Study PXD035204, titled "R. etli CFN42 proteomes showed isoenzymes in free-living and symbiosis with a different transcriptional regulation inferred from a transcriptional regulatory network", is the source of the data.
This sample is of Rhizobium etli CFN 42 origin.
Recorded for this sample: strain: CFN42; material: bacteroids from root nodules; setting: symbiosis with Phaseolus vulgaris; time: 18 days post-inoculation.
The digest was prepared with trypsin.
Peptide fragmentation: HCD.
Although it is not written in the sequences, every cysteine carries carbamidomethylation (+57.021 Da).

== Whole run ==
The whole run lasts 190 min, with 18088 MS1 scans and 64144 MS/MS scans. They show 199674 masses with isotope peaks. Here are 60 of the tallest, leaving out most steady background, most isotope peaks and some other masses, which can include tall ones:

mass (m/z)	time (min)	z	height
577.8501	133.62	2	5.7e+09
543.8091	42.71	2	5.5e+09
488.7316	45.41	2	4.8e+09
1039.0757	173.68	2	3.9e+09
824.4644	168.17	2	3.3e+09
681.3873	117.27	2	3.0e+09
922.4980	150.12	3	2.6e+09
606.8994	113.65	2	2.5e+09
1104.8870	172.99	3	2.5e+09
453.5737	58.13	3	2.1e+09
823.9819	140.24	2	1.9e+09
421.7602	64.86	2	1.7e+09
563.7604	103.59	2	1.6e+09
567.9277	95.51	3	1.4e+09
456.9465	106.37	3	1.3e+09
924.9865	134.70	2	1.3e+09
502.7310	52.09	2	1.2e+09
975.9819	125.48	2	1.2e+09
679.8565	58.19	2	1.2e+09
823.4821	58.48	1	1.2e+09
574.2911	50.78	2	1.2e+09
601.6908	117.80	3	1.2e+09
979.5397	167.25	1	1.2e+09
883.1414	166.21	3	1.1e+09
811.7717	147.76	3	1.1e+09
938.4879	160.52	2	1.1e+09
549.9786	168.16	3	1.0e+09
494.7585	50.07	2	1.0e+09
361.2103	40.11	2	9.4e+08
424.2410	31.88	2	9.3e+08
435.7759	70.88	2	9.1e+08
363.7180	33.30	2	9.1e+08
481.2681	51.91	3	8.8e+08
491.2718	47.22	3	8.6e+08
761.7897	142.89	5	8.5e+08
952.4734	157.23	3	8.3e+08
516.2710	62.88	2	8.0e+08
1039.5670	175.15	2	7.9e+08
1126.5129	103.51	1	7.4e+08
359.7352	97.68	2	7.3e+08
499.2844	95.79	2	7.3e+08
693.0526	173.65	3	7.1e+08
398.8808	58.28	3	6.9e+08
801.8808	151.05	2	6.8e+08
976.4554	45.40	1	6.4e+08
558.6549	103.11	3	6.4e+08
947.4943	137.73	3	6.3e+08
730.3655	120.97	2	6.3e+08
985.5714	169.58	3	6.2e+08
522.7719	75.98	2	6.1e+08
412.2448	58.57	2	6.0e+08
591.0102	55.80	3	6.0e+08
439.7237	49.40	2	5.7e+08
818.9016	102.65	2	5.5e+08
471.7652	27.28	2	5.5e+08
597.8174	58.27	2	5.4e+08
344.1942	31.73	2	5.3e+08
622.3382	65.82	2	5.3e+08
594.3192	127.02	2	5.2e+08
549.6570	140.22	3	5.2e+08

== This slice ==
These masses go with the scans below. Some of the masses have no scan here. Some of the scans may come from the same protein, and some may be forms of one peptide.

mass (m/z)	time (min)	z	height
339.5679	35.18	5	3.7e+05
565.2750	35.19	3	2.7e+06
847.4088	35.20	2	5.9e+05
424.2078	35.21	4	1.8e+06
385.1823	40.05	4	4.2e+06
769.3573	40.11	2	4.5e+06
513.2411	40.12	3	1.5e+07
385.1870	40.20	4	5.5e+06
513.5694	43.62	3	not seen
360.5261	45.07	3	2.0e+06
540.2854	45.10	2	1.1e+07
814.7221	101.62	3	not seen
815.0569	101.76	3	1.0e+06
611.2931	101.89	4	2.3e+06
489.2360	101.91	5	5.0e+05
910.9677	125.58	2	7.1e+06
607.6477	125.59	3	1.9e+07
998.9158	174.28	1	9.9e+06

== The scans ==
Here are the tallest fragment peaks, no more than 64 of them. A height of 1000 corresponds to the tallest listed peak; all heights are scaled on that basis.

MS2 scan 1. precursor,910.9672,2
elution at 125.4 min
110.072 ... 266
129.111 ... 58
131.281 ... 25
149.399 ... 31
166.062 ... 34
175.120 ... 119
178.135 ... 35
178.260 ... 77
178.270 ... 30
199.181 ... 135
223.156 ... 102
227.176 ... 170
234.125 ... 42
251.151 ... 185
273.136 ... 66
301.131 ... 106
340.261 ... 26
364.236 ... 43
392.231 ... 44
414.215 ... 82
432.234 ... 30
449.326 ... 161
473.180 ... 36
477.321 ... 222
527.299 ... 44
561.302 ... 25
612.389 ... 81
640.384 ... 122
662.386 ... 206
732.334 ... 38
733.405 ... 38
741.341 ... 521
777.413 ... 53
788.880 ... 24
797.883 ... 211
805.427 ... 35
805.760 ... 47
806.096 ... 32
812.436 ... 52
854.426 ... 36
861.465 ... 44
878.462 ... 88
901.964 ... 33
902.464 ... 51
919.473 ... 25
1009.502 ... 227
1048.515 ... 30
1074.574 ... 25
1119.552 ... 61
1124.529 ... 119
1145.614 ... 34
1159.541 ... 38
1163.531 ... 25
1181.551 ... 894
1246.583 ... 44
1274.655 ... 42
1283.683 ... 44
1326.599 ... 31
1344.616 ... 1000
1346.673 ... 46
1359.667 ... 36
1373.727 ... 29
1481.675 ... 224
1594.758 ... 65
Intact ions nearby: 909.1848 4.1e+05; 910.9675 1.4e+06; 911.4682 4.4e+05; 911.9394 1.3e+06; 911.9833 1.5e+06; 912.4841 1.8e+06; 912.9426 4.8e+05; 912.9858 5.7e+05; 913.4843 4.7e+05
Peak annotations:
  175.120 y1 +R
  662.386 y6
  777.413 y7 +D
  878.462 y8 +T
  1009.502 y9 +M
  1124.529 y10 +D
  1181.551 y11 +G
  1344.616 y12 +Y
  1481.675 y13 +H
  741.341 y13²⁺
  1594.758 y14 +L
  797.883 y14²⁺
  854.426 y15²⁺ +I
  227.176 b2 +LI
  340.261 b3 +L
  477.321 b4 +H
  640.384 b5 +Y
  812.436 b7 +GD
  1159.541 b10 +MTD
  1246.583 b11 +S
  1163.531 y11-H2O
  1326.599 y12-H2O
  732.334 y13-H2O²⁺
  788.880 y14-H2O²⁺
  199.181 a2
  449.326 a4
  612.389 a5
  901.964 prec-H2O²⁺
  223.156 internal LH-CO
  251.151 internal LH
  273.136 internal HY-CO
  301.131 internal HY
  364.236 internal ILH
  414.215 internal LHY
  473.180 internal HYGD
  527.299 internal ILHY
  110.072 H immonium
  902.464 prec-H2O²⁺ isotope
Top hit: LILHYGDMTDSSSLIR (very high, 99%)
Source protein: GDP-mannose 4,6-dehydratase (noeL1, Q2KC60)
Apparently also in the isolation window: ISEM[+15.9949]GGLAEQMVAESVR, charge 2, m/z 911.94; its peaks: y5 561.302, y8 919.473, y9 1048.515, y10 1119.552, y13 1346.673

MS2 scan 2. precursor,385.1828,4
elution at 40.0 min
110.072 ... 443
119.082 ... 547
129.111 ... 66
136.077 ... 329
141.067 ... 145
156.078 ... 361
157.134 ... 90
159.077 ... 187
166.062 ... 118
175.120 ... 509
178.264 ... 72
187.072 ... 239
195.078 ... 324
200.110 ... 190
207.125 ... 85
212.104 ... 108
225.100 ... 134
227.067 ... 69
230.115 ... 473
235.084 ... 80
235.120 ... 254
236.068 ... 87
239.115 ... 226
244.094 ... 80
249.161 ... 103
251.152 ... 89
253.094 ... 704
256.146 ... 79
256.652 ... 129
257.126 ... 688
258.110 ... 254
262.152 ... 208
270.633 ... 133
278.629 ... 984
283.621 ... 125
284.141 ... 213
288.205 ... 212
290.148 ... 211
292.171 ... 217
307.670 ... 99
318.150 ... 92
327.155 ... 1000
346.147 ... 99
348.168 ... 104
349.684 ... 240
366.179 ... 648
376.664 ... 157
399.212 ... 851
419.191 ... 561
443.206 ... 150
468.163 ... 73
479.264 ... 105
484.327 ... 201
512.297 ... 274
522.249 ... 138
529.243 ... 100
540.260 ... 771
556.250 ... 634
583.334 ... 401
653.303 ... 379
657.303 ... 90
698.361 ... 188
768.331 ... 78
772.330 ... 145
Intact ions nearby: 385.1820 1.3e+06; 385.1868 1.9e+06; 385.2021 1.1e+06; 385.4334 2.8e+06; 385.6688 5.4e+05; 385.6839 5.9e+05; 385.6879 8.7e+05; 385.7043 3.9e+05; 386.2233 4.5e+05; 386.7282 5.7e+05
Peak annotations:
  175.120 y1 +R
  290.148 y2 +D
  419.191 y3 +E
  556.250 y4 +H
  278.629 y4²⁺
  653.303 y5 +P
  327.155 y5²⁺
  768.331 y6 +D
  366.179 b3 +IDH
  479.264 b4 +L
  443.206 b7²⁺ +YQD
  318.150 y5-H2O²⁺
  348.168 b3-H2O
  529.243 internal DHLY
  110.072 H immonium
  136.077 Y immonium
Top hit: IDHLYQDPHEDR (very high, 99%)
Source protein: GDP-mannose 4,6-dehydratase (noeL1, Q2KC60)

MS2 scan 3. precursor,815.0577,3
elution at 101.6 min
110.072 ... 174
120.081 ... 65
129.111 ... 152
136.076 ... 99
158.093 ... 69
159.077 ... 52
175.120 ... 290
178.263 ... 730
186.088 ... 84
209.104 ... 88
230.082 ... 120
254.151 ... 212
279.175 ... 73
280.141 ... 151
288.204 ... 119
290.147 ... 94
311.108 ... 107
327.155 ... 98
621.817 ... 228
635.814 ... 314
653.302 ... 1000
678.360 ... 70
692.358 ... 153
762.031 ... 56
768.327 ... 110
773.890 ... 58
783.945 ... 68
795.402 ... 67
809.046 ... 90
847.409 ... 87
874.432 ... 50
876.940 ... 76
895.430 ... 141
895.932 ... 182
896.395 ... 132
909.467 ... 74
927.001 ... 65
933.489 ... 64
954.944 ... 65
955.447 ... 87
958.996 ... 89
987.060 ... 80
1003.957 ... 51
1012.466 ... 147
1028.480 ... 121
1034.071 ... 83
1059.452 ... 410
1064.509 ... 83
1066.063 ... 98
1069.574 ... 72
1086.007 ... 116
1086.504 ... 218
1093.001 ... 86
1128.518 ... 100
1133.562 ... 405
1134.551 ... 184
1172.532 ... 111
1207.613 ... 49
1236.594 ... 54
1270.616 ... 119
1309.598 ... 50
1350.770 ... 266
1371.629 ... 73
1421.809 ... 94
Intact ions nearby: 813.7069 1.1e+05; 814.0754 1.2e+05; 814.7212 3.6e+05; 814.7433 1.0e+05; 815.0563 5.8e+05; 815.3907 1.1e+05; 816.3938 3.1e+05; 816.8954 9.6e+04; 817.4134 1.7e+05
Peak annotations:
  175.120 y1 +R
  290.147 y2 +D
  653.302 y5 +PHE
  327.155 y5²⁺
  768.327 y6 +D
  896.395 y7 +Q
  1059.452 y8 +Y
  1172.532 y9 +L
  1309.598 y10 +H
  847.409 y13²⁺ +RID
  955.447 y15²⁺ +TD
  1086.007 y17²⁺ +FN
  762.031 y18³⁺ +L
  159.077 b2 +AS
  1133.562 b10
  1270.616 b11 +H
  635.814 b11²⁺
  692.358 b12²⁺ +L
  773.890 b13²⁺ +Y
  895.430 b15²⁺ +QD
  158.093 y1-NH3
  254.151 b3-H2O
  809.046 prec-NH3³⁺
  110.072 H immonium
  120.081 F immonium
  136.076 Y immonium
  895.932 b15²⁺ isotope
  1086.504 y17²⁺ isotope
Top hit: ASLFNTDRIDHLYQDPHEDR with an M+1 precursor (very high, 99%)
Source protein: GDP-mannose 4,6-dehydratase (noeL1, Q2KC60)

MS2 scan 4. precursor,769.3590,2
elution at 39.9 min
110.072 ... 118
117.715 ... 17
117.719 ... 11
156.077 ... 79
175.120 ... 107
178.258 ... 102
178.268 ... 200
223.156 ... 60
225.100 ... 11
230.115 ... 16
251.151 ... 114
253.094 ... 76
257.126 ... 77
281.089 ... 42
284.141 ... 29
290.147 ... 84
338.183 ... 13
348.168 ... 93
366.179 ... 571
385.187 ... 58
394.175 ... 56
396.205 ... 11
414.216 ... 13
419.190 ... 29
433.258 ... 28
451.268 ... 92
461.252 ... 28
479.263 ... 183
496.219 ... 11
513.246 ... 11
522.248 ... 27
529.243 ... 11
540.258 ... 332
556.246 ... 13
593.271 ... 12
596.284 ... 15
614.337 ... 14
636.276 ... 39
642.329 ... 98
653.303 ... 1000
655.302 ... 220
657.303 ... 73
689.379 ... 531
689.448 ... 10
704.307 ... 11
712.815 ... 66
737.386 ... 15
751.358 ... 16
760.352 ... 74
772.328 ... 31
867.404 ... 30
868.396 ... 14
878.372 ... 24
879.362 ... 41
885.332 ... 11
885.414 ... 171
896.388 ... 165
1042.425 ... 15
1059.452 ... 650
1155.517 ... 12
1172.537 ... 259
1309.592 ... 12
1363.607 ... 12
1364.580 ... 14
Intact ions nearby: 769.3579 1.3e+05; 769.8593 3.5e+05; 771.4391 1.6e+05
Same neutral mass as scan 2, at another charge and at about the same time. Shared peaks include scan 2's b3, b4, y1, y2, y3, y4 and y5.
Peak annotations:
  175.120 y1 +R
  290.147 y2 +D
  419.190 y3 +E
  556.246 y4 +H
  653.303 y5 +P
  896.388 y7 +QD
  1059.452 y8 +Y
  1172.537 y9 +L
  1309.592 y10 +H
  655.302 y10²⁺
  712.815 y11²⁺ +D
  366.179 b3 +IDH
  479.263 b4 +L
  642.329 b5 +Y
  885.414 b7 +QD
  1363.607 b11
  636.276 y5-NH3
  878.372 y7-H2O
  879.362 y7-NH3
  1042.425 y8-NH3
  1155.517 y9-NH3
  704.307 y11-NH3²⁺
  348.168 b3-H2O
  461.252 b4-H2O
  867.404 b7-H2O
  338.183 a3
  451.268 a4
  760.352 prec-H2O²⁺
  223.156 internal HL-CO
  225.100 internal DH-CO
  251.151 internal HL
  253.094 internal DH
  414.216 internal HLY
  529.243 internal DHLY
  110.072 H immonium
Top hit: IDHLYQDPHEDR (very high, 99%)
Source protein: GDP-mannose 4,6-dehydratase (noeL1, Q2KC60)

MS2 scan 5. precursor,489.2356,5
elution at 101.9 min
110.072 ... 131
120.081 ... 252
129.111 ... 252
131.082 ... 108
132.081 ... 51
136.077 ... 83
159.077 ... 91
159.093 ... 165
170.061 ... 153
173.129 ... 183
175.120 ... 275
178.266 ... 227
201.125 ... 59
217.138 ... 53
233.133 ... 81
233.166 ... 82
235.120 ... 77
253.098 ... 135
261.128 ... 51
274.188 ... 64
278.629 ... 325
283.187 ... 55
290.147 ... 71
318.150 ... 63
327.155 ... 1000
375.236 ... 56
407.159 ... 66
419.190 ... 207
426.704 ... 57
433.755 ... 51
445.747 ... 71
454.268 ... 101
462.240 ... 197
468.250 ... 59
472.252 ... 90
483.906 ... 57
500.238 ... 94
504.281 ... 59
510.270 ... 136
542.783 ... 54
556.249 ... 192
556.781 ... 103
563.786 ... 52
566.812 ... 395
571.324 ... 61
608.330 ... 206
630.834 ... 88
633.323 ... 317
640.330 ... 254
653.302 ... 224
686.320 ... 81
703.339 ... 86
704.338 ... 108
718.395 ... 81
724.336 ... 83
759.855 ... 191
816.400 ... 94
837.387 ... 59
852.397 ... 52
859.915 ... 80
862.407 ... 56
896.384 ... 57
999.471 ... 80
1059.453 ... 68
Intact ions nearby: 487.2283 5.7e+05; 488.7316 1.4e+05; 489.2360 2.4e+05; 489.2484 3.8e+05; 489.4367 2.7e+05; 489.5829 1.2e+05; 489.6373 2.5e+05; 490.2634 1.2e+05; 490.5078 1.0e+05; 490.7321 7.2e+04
Compared with scan 4, this peptide measures about 904.44 Da heavier. Recurring here: scan 4's y1, y2, y3, y4, y5, y7 and y8.
Peak annotations:
  175.120 y1 +R
  290.147 y2 +D
  419.190 y3 +E
  556.249 y4 +H
  278.629 y4²⁺
  653.302 y5 +P
  327.155 y5²⁺
  896.384 y7 +QD
  1059.453 y8 +Y
  724.336 y17³⁺
  159.077 b2 +AS
  318.150 y5-H2O²⁺
  131.082 a2
  407.159 internal YQD
  110.072 H immonium
  120.081 F immonium
  136.077 Y immonium
Top hit: ASLFNTDRIDHLYQDPHEDR (high, 90%)
Source protein: GDP-mannose 4,6-dehydratase (noeL1, Q2KC60)

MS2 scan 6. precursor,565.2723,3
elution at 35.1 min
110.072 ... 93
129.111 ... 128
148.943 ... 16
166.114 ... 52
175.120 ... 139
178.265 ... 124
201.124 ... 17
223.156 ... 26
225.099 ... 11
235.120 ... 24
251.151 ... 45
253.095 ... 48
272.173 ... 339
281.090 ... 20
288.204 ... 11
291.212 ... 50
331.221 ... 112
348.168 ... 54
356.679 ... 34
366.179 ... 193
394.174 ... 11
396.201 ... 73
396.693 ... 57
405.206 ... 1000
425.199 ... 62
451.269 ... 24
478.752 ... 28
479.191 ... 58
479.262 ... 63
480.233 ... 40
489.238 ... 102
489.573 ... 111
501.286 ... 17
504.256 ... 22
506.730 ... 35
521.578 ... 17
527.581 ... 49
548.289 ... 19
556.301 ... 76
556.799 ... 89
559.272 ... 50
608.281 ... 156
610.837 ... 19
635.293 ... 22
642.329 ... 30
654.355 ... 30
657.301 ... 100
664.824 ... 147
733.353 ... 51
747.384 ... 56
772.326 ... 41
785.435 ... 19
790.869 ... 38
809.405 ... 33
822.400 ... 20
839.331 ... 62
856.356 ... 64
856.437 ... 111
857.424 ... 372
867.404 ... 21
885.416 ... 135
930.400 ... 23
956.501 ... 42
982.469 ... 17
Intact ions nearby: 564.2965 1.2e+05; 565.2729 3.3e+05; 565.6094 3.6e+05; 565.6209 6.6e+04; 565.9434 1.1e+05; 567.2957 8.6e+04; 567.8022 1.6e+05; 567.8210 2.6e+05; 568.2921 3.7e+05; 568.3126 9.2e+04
Compared with scan 4, this peptide measures about 156.09 Da heavier. The peaks in common include that scan's b3, b4, b5, b7 and y1. Moved by the same mass, divided by the ion's charge: that scan's y5 to 809.405 (y6 here), y10²⁺ to 733.353 (y11²⁺ here), y11²⁺ to 790.869 (y12²⁺ here).
Peak annotations:
  175.120 y1 +R
  331.221 y2 +R
  166.114 y2²⁺
  356.679 y5²⁺ +HED
  809.405 y6 +P
  405.206 y6²⁺
  608.281 y9²⁺ +YQD
  664.824 y10²⁺ +L
  733.353 y11²⁺ +H
  489.238 y11³⁺
  790.869 y12²⁺ +D
  527.581 y12³⁺
  366.179 b3 +IDH
  479.262 b4 +L
  642.329 b5 +Y
  885.416 b7 +QD
  982.469 b8 +P
  396.201 y6-H2O²⁺
  396.693 y6-NH3²⁺
  348.168 b3-H2O
  867.404 b7-H2O
  201.124 a2
  451.269 a4
  857.424 a7
  559.272 prec-H2O³⁺
  223.156 internal HL-CO
  225.099 internal DH-CO
  235.120 internal PH
  251.151 internal HL
  253.095 internal DH
  479.191 internal DPHE
  635.293 internal PHEDR
  110.072 H immonium
  489.573 y11³⁺ isotope
Top hit: IDHLYQDPHEDRR (very high, 99%)
Source protein: GDP-mannose 4,6-dehydratase (noeL1, Q2KC60)

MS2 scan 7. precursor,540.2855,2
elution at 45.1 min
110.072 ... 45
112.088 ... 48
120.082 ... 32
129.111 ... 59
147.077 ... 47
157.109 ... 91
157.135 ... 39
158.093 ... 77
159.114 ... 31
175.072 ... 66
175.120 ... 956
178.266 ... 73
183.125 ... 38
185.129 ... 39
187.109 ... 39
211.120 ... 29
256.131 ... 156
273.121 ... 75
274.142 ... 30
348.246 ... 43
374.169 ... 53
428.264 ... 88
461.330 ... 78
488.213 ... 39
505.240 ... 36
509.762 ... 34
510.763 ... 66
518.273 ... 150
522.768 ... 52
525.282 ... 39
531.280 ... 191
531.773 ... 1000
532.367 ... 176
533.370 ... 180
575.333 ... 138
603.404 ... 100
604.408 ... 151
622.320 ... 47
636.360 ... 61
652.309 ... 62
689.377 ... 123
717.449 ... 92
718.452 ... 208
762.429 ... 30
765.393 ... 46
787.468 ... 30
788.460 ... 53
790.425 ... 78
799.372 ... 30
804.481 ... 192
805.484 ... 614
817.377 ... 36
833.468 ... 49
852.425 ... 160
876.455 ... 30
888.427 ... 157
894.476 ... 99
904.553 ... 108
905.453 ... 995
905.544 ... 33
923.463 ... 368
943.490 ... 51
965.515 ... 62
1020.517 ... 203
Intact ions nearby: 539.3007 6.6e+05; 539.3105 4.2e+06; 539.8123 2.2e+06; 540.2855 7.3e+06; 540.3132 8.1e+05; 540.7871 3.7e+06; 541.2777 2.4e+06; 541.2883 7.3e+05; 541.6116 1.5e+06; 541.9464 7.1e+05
Peak annotations:
  175.120 y1 +R
  505.240 y4 +NTD
  652.309 y5 +F
  765.393 y6 +L
  852.425 y7 +S
  923.463 y8 +A
  428.264 b4
  575.333 b5 +F
  689.377 b6 +N
  790.425 b7 +T
  905.453 b8 +D
  157.109 y1-H2O
  158.093 y1-NH3
  273.121 y2-NH3
  374.169 y3-NH3
  488.213 y4-NH3
  211.120 b2-NH3
  888.427 b8-NH3
  762.429 a7
  531.280 prec-H2O²⁺
  531.773 prec-NH3²⁺
  112.088 R-NH3 immonium
  120.082 F immonium
Top hit: RASLFNTDR (very high, 99%)
Source protein: GDP-mannose 4,6-dehydratase (noeL1, Q2KC60)

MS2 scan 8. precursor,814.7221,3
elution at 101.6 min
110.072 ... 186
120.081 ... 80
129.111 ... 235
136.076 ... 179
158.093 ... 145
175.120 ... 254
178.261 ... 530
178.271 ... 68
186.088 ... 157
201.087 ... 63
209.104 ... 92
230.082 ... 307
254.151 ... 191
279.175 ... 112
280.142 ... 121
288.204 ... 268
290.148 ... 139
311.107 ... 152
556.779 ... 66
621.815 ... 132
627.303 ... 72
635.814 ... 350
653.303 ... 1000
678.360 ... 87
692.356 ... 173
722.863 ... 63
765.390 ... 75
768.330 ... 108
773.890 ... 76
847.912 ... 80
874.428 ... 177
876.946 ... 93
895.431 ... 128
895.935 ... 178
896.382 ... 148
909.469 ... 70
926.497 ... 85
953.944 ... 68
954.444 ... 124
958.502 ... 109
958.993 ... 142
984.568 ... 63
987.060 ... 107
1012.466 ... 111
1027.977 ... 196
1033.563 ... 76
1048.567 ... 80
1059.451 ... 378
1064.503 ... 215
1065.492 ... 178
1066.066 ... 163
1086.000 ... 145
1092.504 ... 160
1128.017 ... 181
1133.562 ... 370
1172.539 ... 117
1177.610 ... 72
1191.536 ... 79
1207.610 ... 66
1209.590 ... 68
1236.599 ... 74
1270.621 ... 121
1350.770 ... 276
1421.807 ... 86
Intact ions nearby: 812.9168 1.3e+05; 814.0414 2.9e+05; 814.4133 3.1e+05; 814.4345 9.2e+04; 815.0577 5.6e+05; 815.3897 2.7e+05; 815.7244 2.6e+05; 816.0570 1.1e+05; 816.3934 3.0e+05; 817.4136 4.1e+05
The same neutral mass as scan 5, in a different charge state and at about the same time. Shared peaks include scan 5's y1, y2, y5, y7 and y8.
Peak annotations:
  175.120 y1 +R
  290.148 y2 +D
  653.303 y5 +PHE
  768.330 y6 +D
  896.382 y7 +Q
  1059.451 y8 +Y
  1172.539 y9 +L
  1086.000 y17²⁺
  1133.562 b10
  1270.621 b11 +H
  635.814 b11²⁺
  692.356 b12²⁺ +L
  773.890 b13²⁺ +Y
  895.431 b15²⁺ +QD
  158.093 y1-NH3
  254.151 b3-H2O
  627.303 b11-NH3²⁺
  110.072 H immonium
  120.081 F immonium
  136.076 Y immonium
  895.935 b15²⁺ isotope
Top hit: ASLFNTDRIDHLYQDPHEDR (very high, 99%)
Source protein: GDP-mannose 4,6-dehydratase (noeL1, Q2KC60)

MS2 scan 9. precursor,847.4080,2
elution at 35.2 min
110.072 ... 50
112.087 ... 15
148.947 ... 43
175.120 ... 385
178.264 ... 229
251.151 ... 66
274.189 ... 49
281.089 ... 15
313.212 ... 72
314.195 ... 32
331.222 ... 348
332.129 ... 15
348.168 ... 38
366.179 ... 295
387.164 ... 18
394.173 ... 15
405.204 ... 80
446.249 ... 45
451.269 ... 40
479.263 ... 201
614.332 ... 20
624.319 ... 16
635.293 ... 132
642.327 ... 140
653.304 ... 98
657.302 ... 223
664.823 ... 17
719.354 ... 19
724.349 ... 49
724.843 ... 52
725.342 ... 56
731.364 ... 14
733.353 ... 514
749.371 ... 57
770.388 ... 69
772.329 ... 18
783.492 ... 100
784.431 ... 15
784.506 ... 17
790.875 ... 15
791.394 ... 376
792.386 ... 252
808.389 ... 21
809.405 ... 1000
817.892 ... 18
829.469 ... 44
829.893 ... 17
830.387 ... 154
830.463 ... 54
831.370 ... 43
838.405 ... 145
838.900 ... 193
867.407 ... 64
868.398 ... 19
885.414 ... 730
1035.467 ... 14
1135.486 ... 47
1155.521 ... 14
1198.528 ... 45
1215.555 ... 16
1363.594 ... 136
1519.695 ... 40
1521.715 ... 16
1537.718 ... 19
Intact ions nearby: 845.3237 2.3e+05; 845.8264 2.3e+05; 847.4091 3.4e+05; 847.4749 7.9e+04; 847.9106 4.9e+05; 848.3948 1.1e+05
Same neutral mass as scan 6, in a different charge state and at about the same time. Recurring here: scan 6's b5, b7, y1, y2, y6, y6²⁺, y10²⁺ and y11²⁺.
Peak annotations:
  175.120 y1 +R
  331.222 y2 +R
  446.249 y3 +D
  809.405 y6 +PHE
  405.204 y6²⁺
  1215.555 y9 +YQD
  664.823 y10²⁺ +L
  733.353 y11²⁺ +H
  366.179 b3 +IDH
  479.263 b4 +L
  642.327 b5 +Y
  770.388 b6 +Q
  885.414 b7 +D
  1363.594 b11
  1519.695 b12 +R
  313.212 y2-H2O
  314.195 y2-NH3
  791.394 y6-H2O
  1035.467 y8-NH3
  1198.528 y9-NH3
  724.349 y11-H2O²⁺
  724.843 y11-NH3²⁺
  348.168 b3-H2O
  624.319 b5-H2O
  867.407 b7-H2O
  451.269 a4
  614.332 a5
  838.405 prec-H2O²⁺
  838.900 prec-NH3²⁺
  251.151 internal HL
  635.293 internal PHEDR
  110.072 H immonium
  112.087 R-NH3 immonium
  725.342 y11-NH3²⁺ isotope
Top hit: IDHLYQDPHEDRR (very high, 99%)
Source protein: GDP-mannose 4,6-dehydratase (noeL1, Q2KC60)

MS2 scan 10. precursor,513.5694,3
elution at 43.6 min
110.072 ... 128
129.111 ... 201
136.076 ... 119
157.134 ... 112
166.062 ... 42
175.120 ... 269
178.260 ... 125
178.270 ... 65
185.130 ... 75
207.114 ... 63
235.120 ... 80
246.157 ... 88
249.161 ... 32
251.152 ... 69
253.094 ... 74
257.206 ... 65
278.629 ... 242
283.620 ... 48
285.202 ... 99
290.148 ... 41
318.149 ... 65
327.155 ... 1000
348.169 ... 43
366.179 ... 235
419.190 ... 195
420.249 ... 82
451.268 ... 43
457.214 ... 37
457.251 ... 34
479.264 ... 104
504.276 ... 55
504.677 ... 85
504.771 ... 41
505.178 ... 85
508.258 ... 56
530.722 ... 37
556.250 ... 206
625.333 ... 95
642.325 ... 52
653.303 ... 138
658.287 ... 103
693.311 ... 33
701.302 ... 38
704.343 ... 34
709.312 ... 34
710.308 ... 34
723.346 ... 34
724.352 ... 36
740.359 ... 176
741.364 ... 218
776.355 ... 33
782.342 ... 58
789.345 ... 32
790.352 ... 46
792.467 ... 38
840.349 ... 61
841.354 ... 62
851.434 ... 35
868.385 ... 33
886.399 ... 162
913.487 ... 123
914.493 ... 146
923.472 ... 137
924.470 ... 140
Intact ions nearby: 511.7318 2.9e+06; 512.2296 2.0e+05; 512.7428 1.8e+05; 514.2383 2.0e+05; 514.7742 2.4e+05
Against scan 4, this peptide measures about 0.98 Da heavier. Recurring here: that scan's b3, b4, b5, y1, y2, y3, y4 and y5. Shifted by that mass: scan 4's b7 to 886.399.
Peak annotations:
  175.120 y1 +R
  290.148 y2 +D
  419.190 y3 +E
  556.250 y4 +H
  278.629 y4²⁺
  653.303 y5 +P
  327.155 y5²⁺
  530.722 y8²⁺ +YQ[+0.9840]D
  366.179 b3 +IDH
  479.264 b4 +L
  642.325 b5 +Y
  886.399 b7 +Q[+0.9840]D
  318.149 y5-H2O²⁺
  348.169 b3-H2O
  868.385 b7-H2O
  451.268 a4
  235.120 internal PH
  251.152 internal HL
  253.094 internal DH
  110.072 H immonium
  136.076 Y immonium
Top hit: IDHLYQ[+0.9840]DPHEDR (high, 95%)
Source protein: GDP-mannose 4,6-dehydratase (noeL1, Q2KC60)

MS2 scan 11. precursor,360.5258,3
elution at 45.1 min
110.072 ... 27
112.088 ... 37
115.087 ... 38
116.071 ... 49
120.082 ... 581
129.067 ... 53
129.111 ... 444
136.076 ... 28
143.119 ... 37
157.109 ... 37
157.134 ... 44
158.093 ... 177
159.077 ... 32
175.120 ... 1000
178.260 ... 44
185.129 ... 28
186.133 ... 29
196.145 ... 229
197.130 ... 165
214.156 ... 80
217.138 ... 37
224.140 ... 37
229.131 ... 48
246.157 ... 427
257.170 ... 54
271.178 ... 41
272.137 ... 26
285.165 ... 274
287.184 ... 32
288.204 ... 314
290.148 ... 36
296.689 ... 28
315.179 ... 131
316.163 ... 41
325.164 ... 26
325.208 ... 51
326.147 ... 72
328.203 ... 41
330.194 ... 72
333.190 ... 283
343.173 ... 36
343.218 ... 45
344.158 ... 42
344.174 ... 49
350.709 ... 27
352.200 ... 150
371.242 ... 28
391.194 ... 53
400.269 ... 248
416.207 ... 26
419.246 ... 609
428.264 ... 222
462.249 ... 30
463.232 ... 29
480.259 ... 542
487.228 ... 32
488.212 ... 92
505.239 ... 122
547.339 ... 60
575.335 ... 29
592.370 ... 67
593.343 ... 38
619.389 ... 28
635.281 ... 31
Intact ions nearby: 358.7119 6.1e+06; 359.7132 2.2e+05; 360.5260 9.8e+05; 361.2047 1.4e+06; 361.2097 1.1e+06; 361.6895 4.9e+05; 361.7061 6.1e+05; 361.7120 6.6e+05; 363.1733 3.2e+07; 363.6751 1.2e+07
Same neutral mass as scan 7, in a different charge state and at about the same time. The peaks in common include scan 7's b4, b5, y1 and y4.
Peak annotations:
  175.120 y1 +R
  290.148 y2 +D
  391.194 y3 +T
  505.239 y4 +N
  315.179 b3 +RAS
  158.093 b3²⁺
  428.264 b4 +L
  575.335 b5 +F
  157.109 y1-H2O
  272.137 y2-H2O
  487.228 y4-H2O
  488.212 y4-NH3
  635.281 y5-NH3
  287.184 a3
  400.269 a4
  547.339 a5
  112.088 R-NH3 immonium
  120.082 F immonium
Top hit: RASLFNTDR (very high, 99%)
Source protein: GDP-mannose 4,6-dehydratase (noeL1, Q2KC60)

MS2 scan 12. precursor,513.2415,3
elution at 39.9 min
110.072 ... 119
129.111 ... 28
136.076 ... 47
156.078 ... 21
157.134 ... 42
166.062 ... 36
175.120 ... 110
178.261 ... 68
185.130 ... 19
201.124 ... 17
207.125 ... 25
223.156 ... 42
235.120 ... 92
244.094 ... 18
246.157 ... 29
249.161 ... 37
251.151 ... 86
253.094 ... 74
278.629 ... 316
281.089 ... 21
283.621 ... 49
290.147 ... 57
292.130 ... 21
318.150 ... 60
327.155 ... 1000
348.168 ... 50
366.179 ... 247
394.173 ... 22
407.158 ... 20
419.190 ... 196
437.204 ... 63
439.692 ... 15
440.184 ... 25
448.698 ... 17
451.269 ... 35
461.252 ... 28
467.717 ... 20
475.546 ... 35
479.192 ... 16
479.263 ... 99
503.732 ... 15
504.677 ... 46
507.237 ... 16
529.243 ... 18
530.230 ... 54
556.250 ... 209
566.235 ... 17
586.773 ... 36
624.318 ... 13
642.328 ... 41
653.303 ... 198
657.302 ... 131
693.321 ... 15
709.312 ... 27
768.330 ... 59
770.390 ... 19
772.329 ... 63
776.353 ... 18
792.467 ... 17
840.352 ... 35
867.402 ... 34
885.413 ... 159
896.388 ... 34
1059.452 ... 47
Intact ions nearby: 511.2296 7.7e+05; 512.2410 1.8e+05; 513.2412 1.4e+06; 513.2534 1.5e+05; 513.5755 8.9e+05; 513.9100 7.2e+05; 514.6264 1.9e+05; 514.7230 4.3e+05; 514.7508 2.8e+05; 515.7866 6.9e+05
Same neutral mass as scan 2, at another charge and at about the same time. Shared peaks include scan 2's y1, y2, y3, y4, y4²⁺, y5, y5²⁺ and y6.
Peak annotations:
  175.120 y1 +R
  290.147 y2 +D
  419.190 y3 +E
  556.250 y4 +H
  278.629 y4²⁺
  653.303 y5 +P
  327.155 y5²⁺
  768.330 y6 +D
  896.388 y7 +Q
  448.698 y7²⁺
  1059.452 y8 +Y
  530.230 y8²⁺
  586.773 y9²⁺ +L
  437.204 y10³⁺ +H
  475.546 y11³⁺ +D
  366.179 b3 +IDH
  479.263 b4 +L
  642.328 b5 +Y
  770.390 b6 +Q
  885.413 b7 +D
  318.150 y5-H2O²⁺
  439.692 y7-H2O²⁺
  440.184 y7-NH3²⁺
  348.168 b3-H2O
  461.252 b4-H2O
  624.318 b5-H2O
  867.402 b7-H2O
  201.124 a2
  451.269 a4
  507.237 prec-H2O³⁺
  207.125 internal PH-CO
  223.156 internal HL-CO
  235.120 internal PH
  244.094 internal QD
  251.151 internal HL
  253.094 internal DH
  292.130 internal YQ
  407.158 internal YQD
  479.192 internal DPHE
  529.243 internal DHLY
  110.072 H immonium
  136.076 Y immonium
Top hit: IDHLYQDPHEDR (very high, 99%)
Source protein: GDP-mannose 4,6-dehydratase (noeL1, Q2KC60)

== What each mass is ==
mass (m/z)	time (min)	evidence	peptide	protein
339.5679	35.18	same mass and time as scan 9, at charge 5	IDHLYQDPHEDRR	noeL1
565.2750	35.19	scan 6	IDHLYQDPHEDRR	noeL1
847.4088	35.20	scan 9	IDHLYQDPHEDRR	noeL1
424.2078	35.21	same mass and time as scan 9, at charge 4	IDHLYQDPHEDRR	noeL1
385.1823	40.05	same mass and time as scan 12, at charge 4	IDHLYQDPHEDR	noeL1
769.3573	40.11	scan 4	IDHLYQDPHEDR	noeL1
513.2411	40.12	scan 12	IDHLYQDPHEDR	noeL1
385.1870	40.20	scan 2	IDHLYQDPHEDR	noeL1
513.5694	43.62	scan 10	IDHLYQ[+0.9840]DPHEDR	noeL1
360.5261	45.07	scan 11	RASLFNTDR	noeL1
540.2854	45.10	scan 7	RASLFNTDR	noeL1
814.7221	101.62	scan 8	ASLFNTDRIDHLYQDPHEDR	noeL1
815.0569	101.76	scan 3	ASLFNTDRIDHLYQDPHEDR with an M+1 precursor	noeL1
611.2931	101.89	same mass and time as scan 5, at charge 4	ASLFNTDRIDHLYQDPHEDR	noeL1
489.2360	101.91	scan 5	ASLFNTDRIDHLYQDPHEDR	noeL1
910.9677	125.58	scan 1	LILHYGDMTDSSSLIR	noeL1
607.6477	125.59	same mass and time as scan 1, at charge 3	LILHYGDMTDSSSLIR	noeL1
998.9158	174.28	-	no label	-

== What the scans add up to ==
- Scans 1, 2, 3, 4, 5, 6, 7, 8, 9, 10, 11 and 12: 5 peptides of GDP-mannose 4,6-dehydratase (noeL1, Q2KC60). These scans cover residues 34-55 and 57-72 of its 360 residues.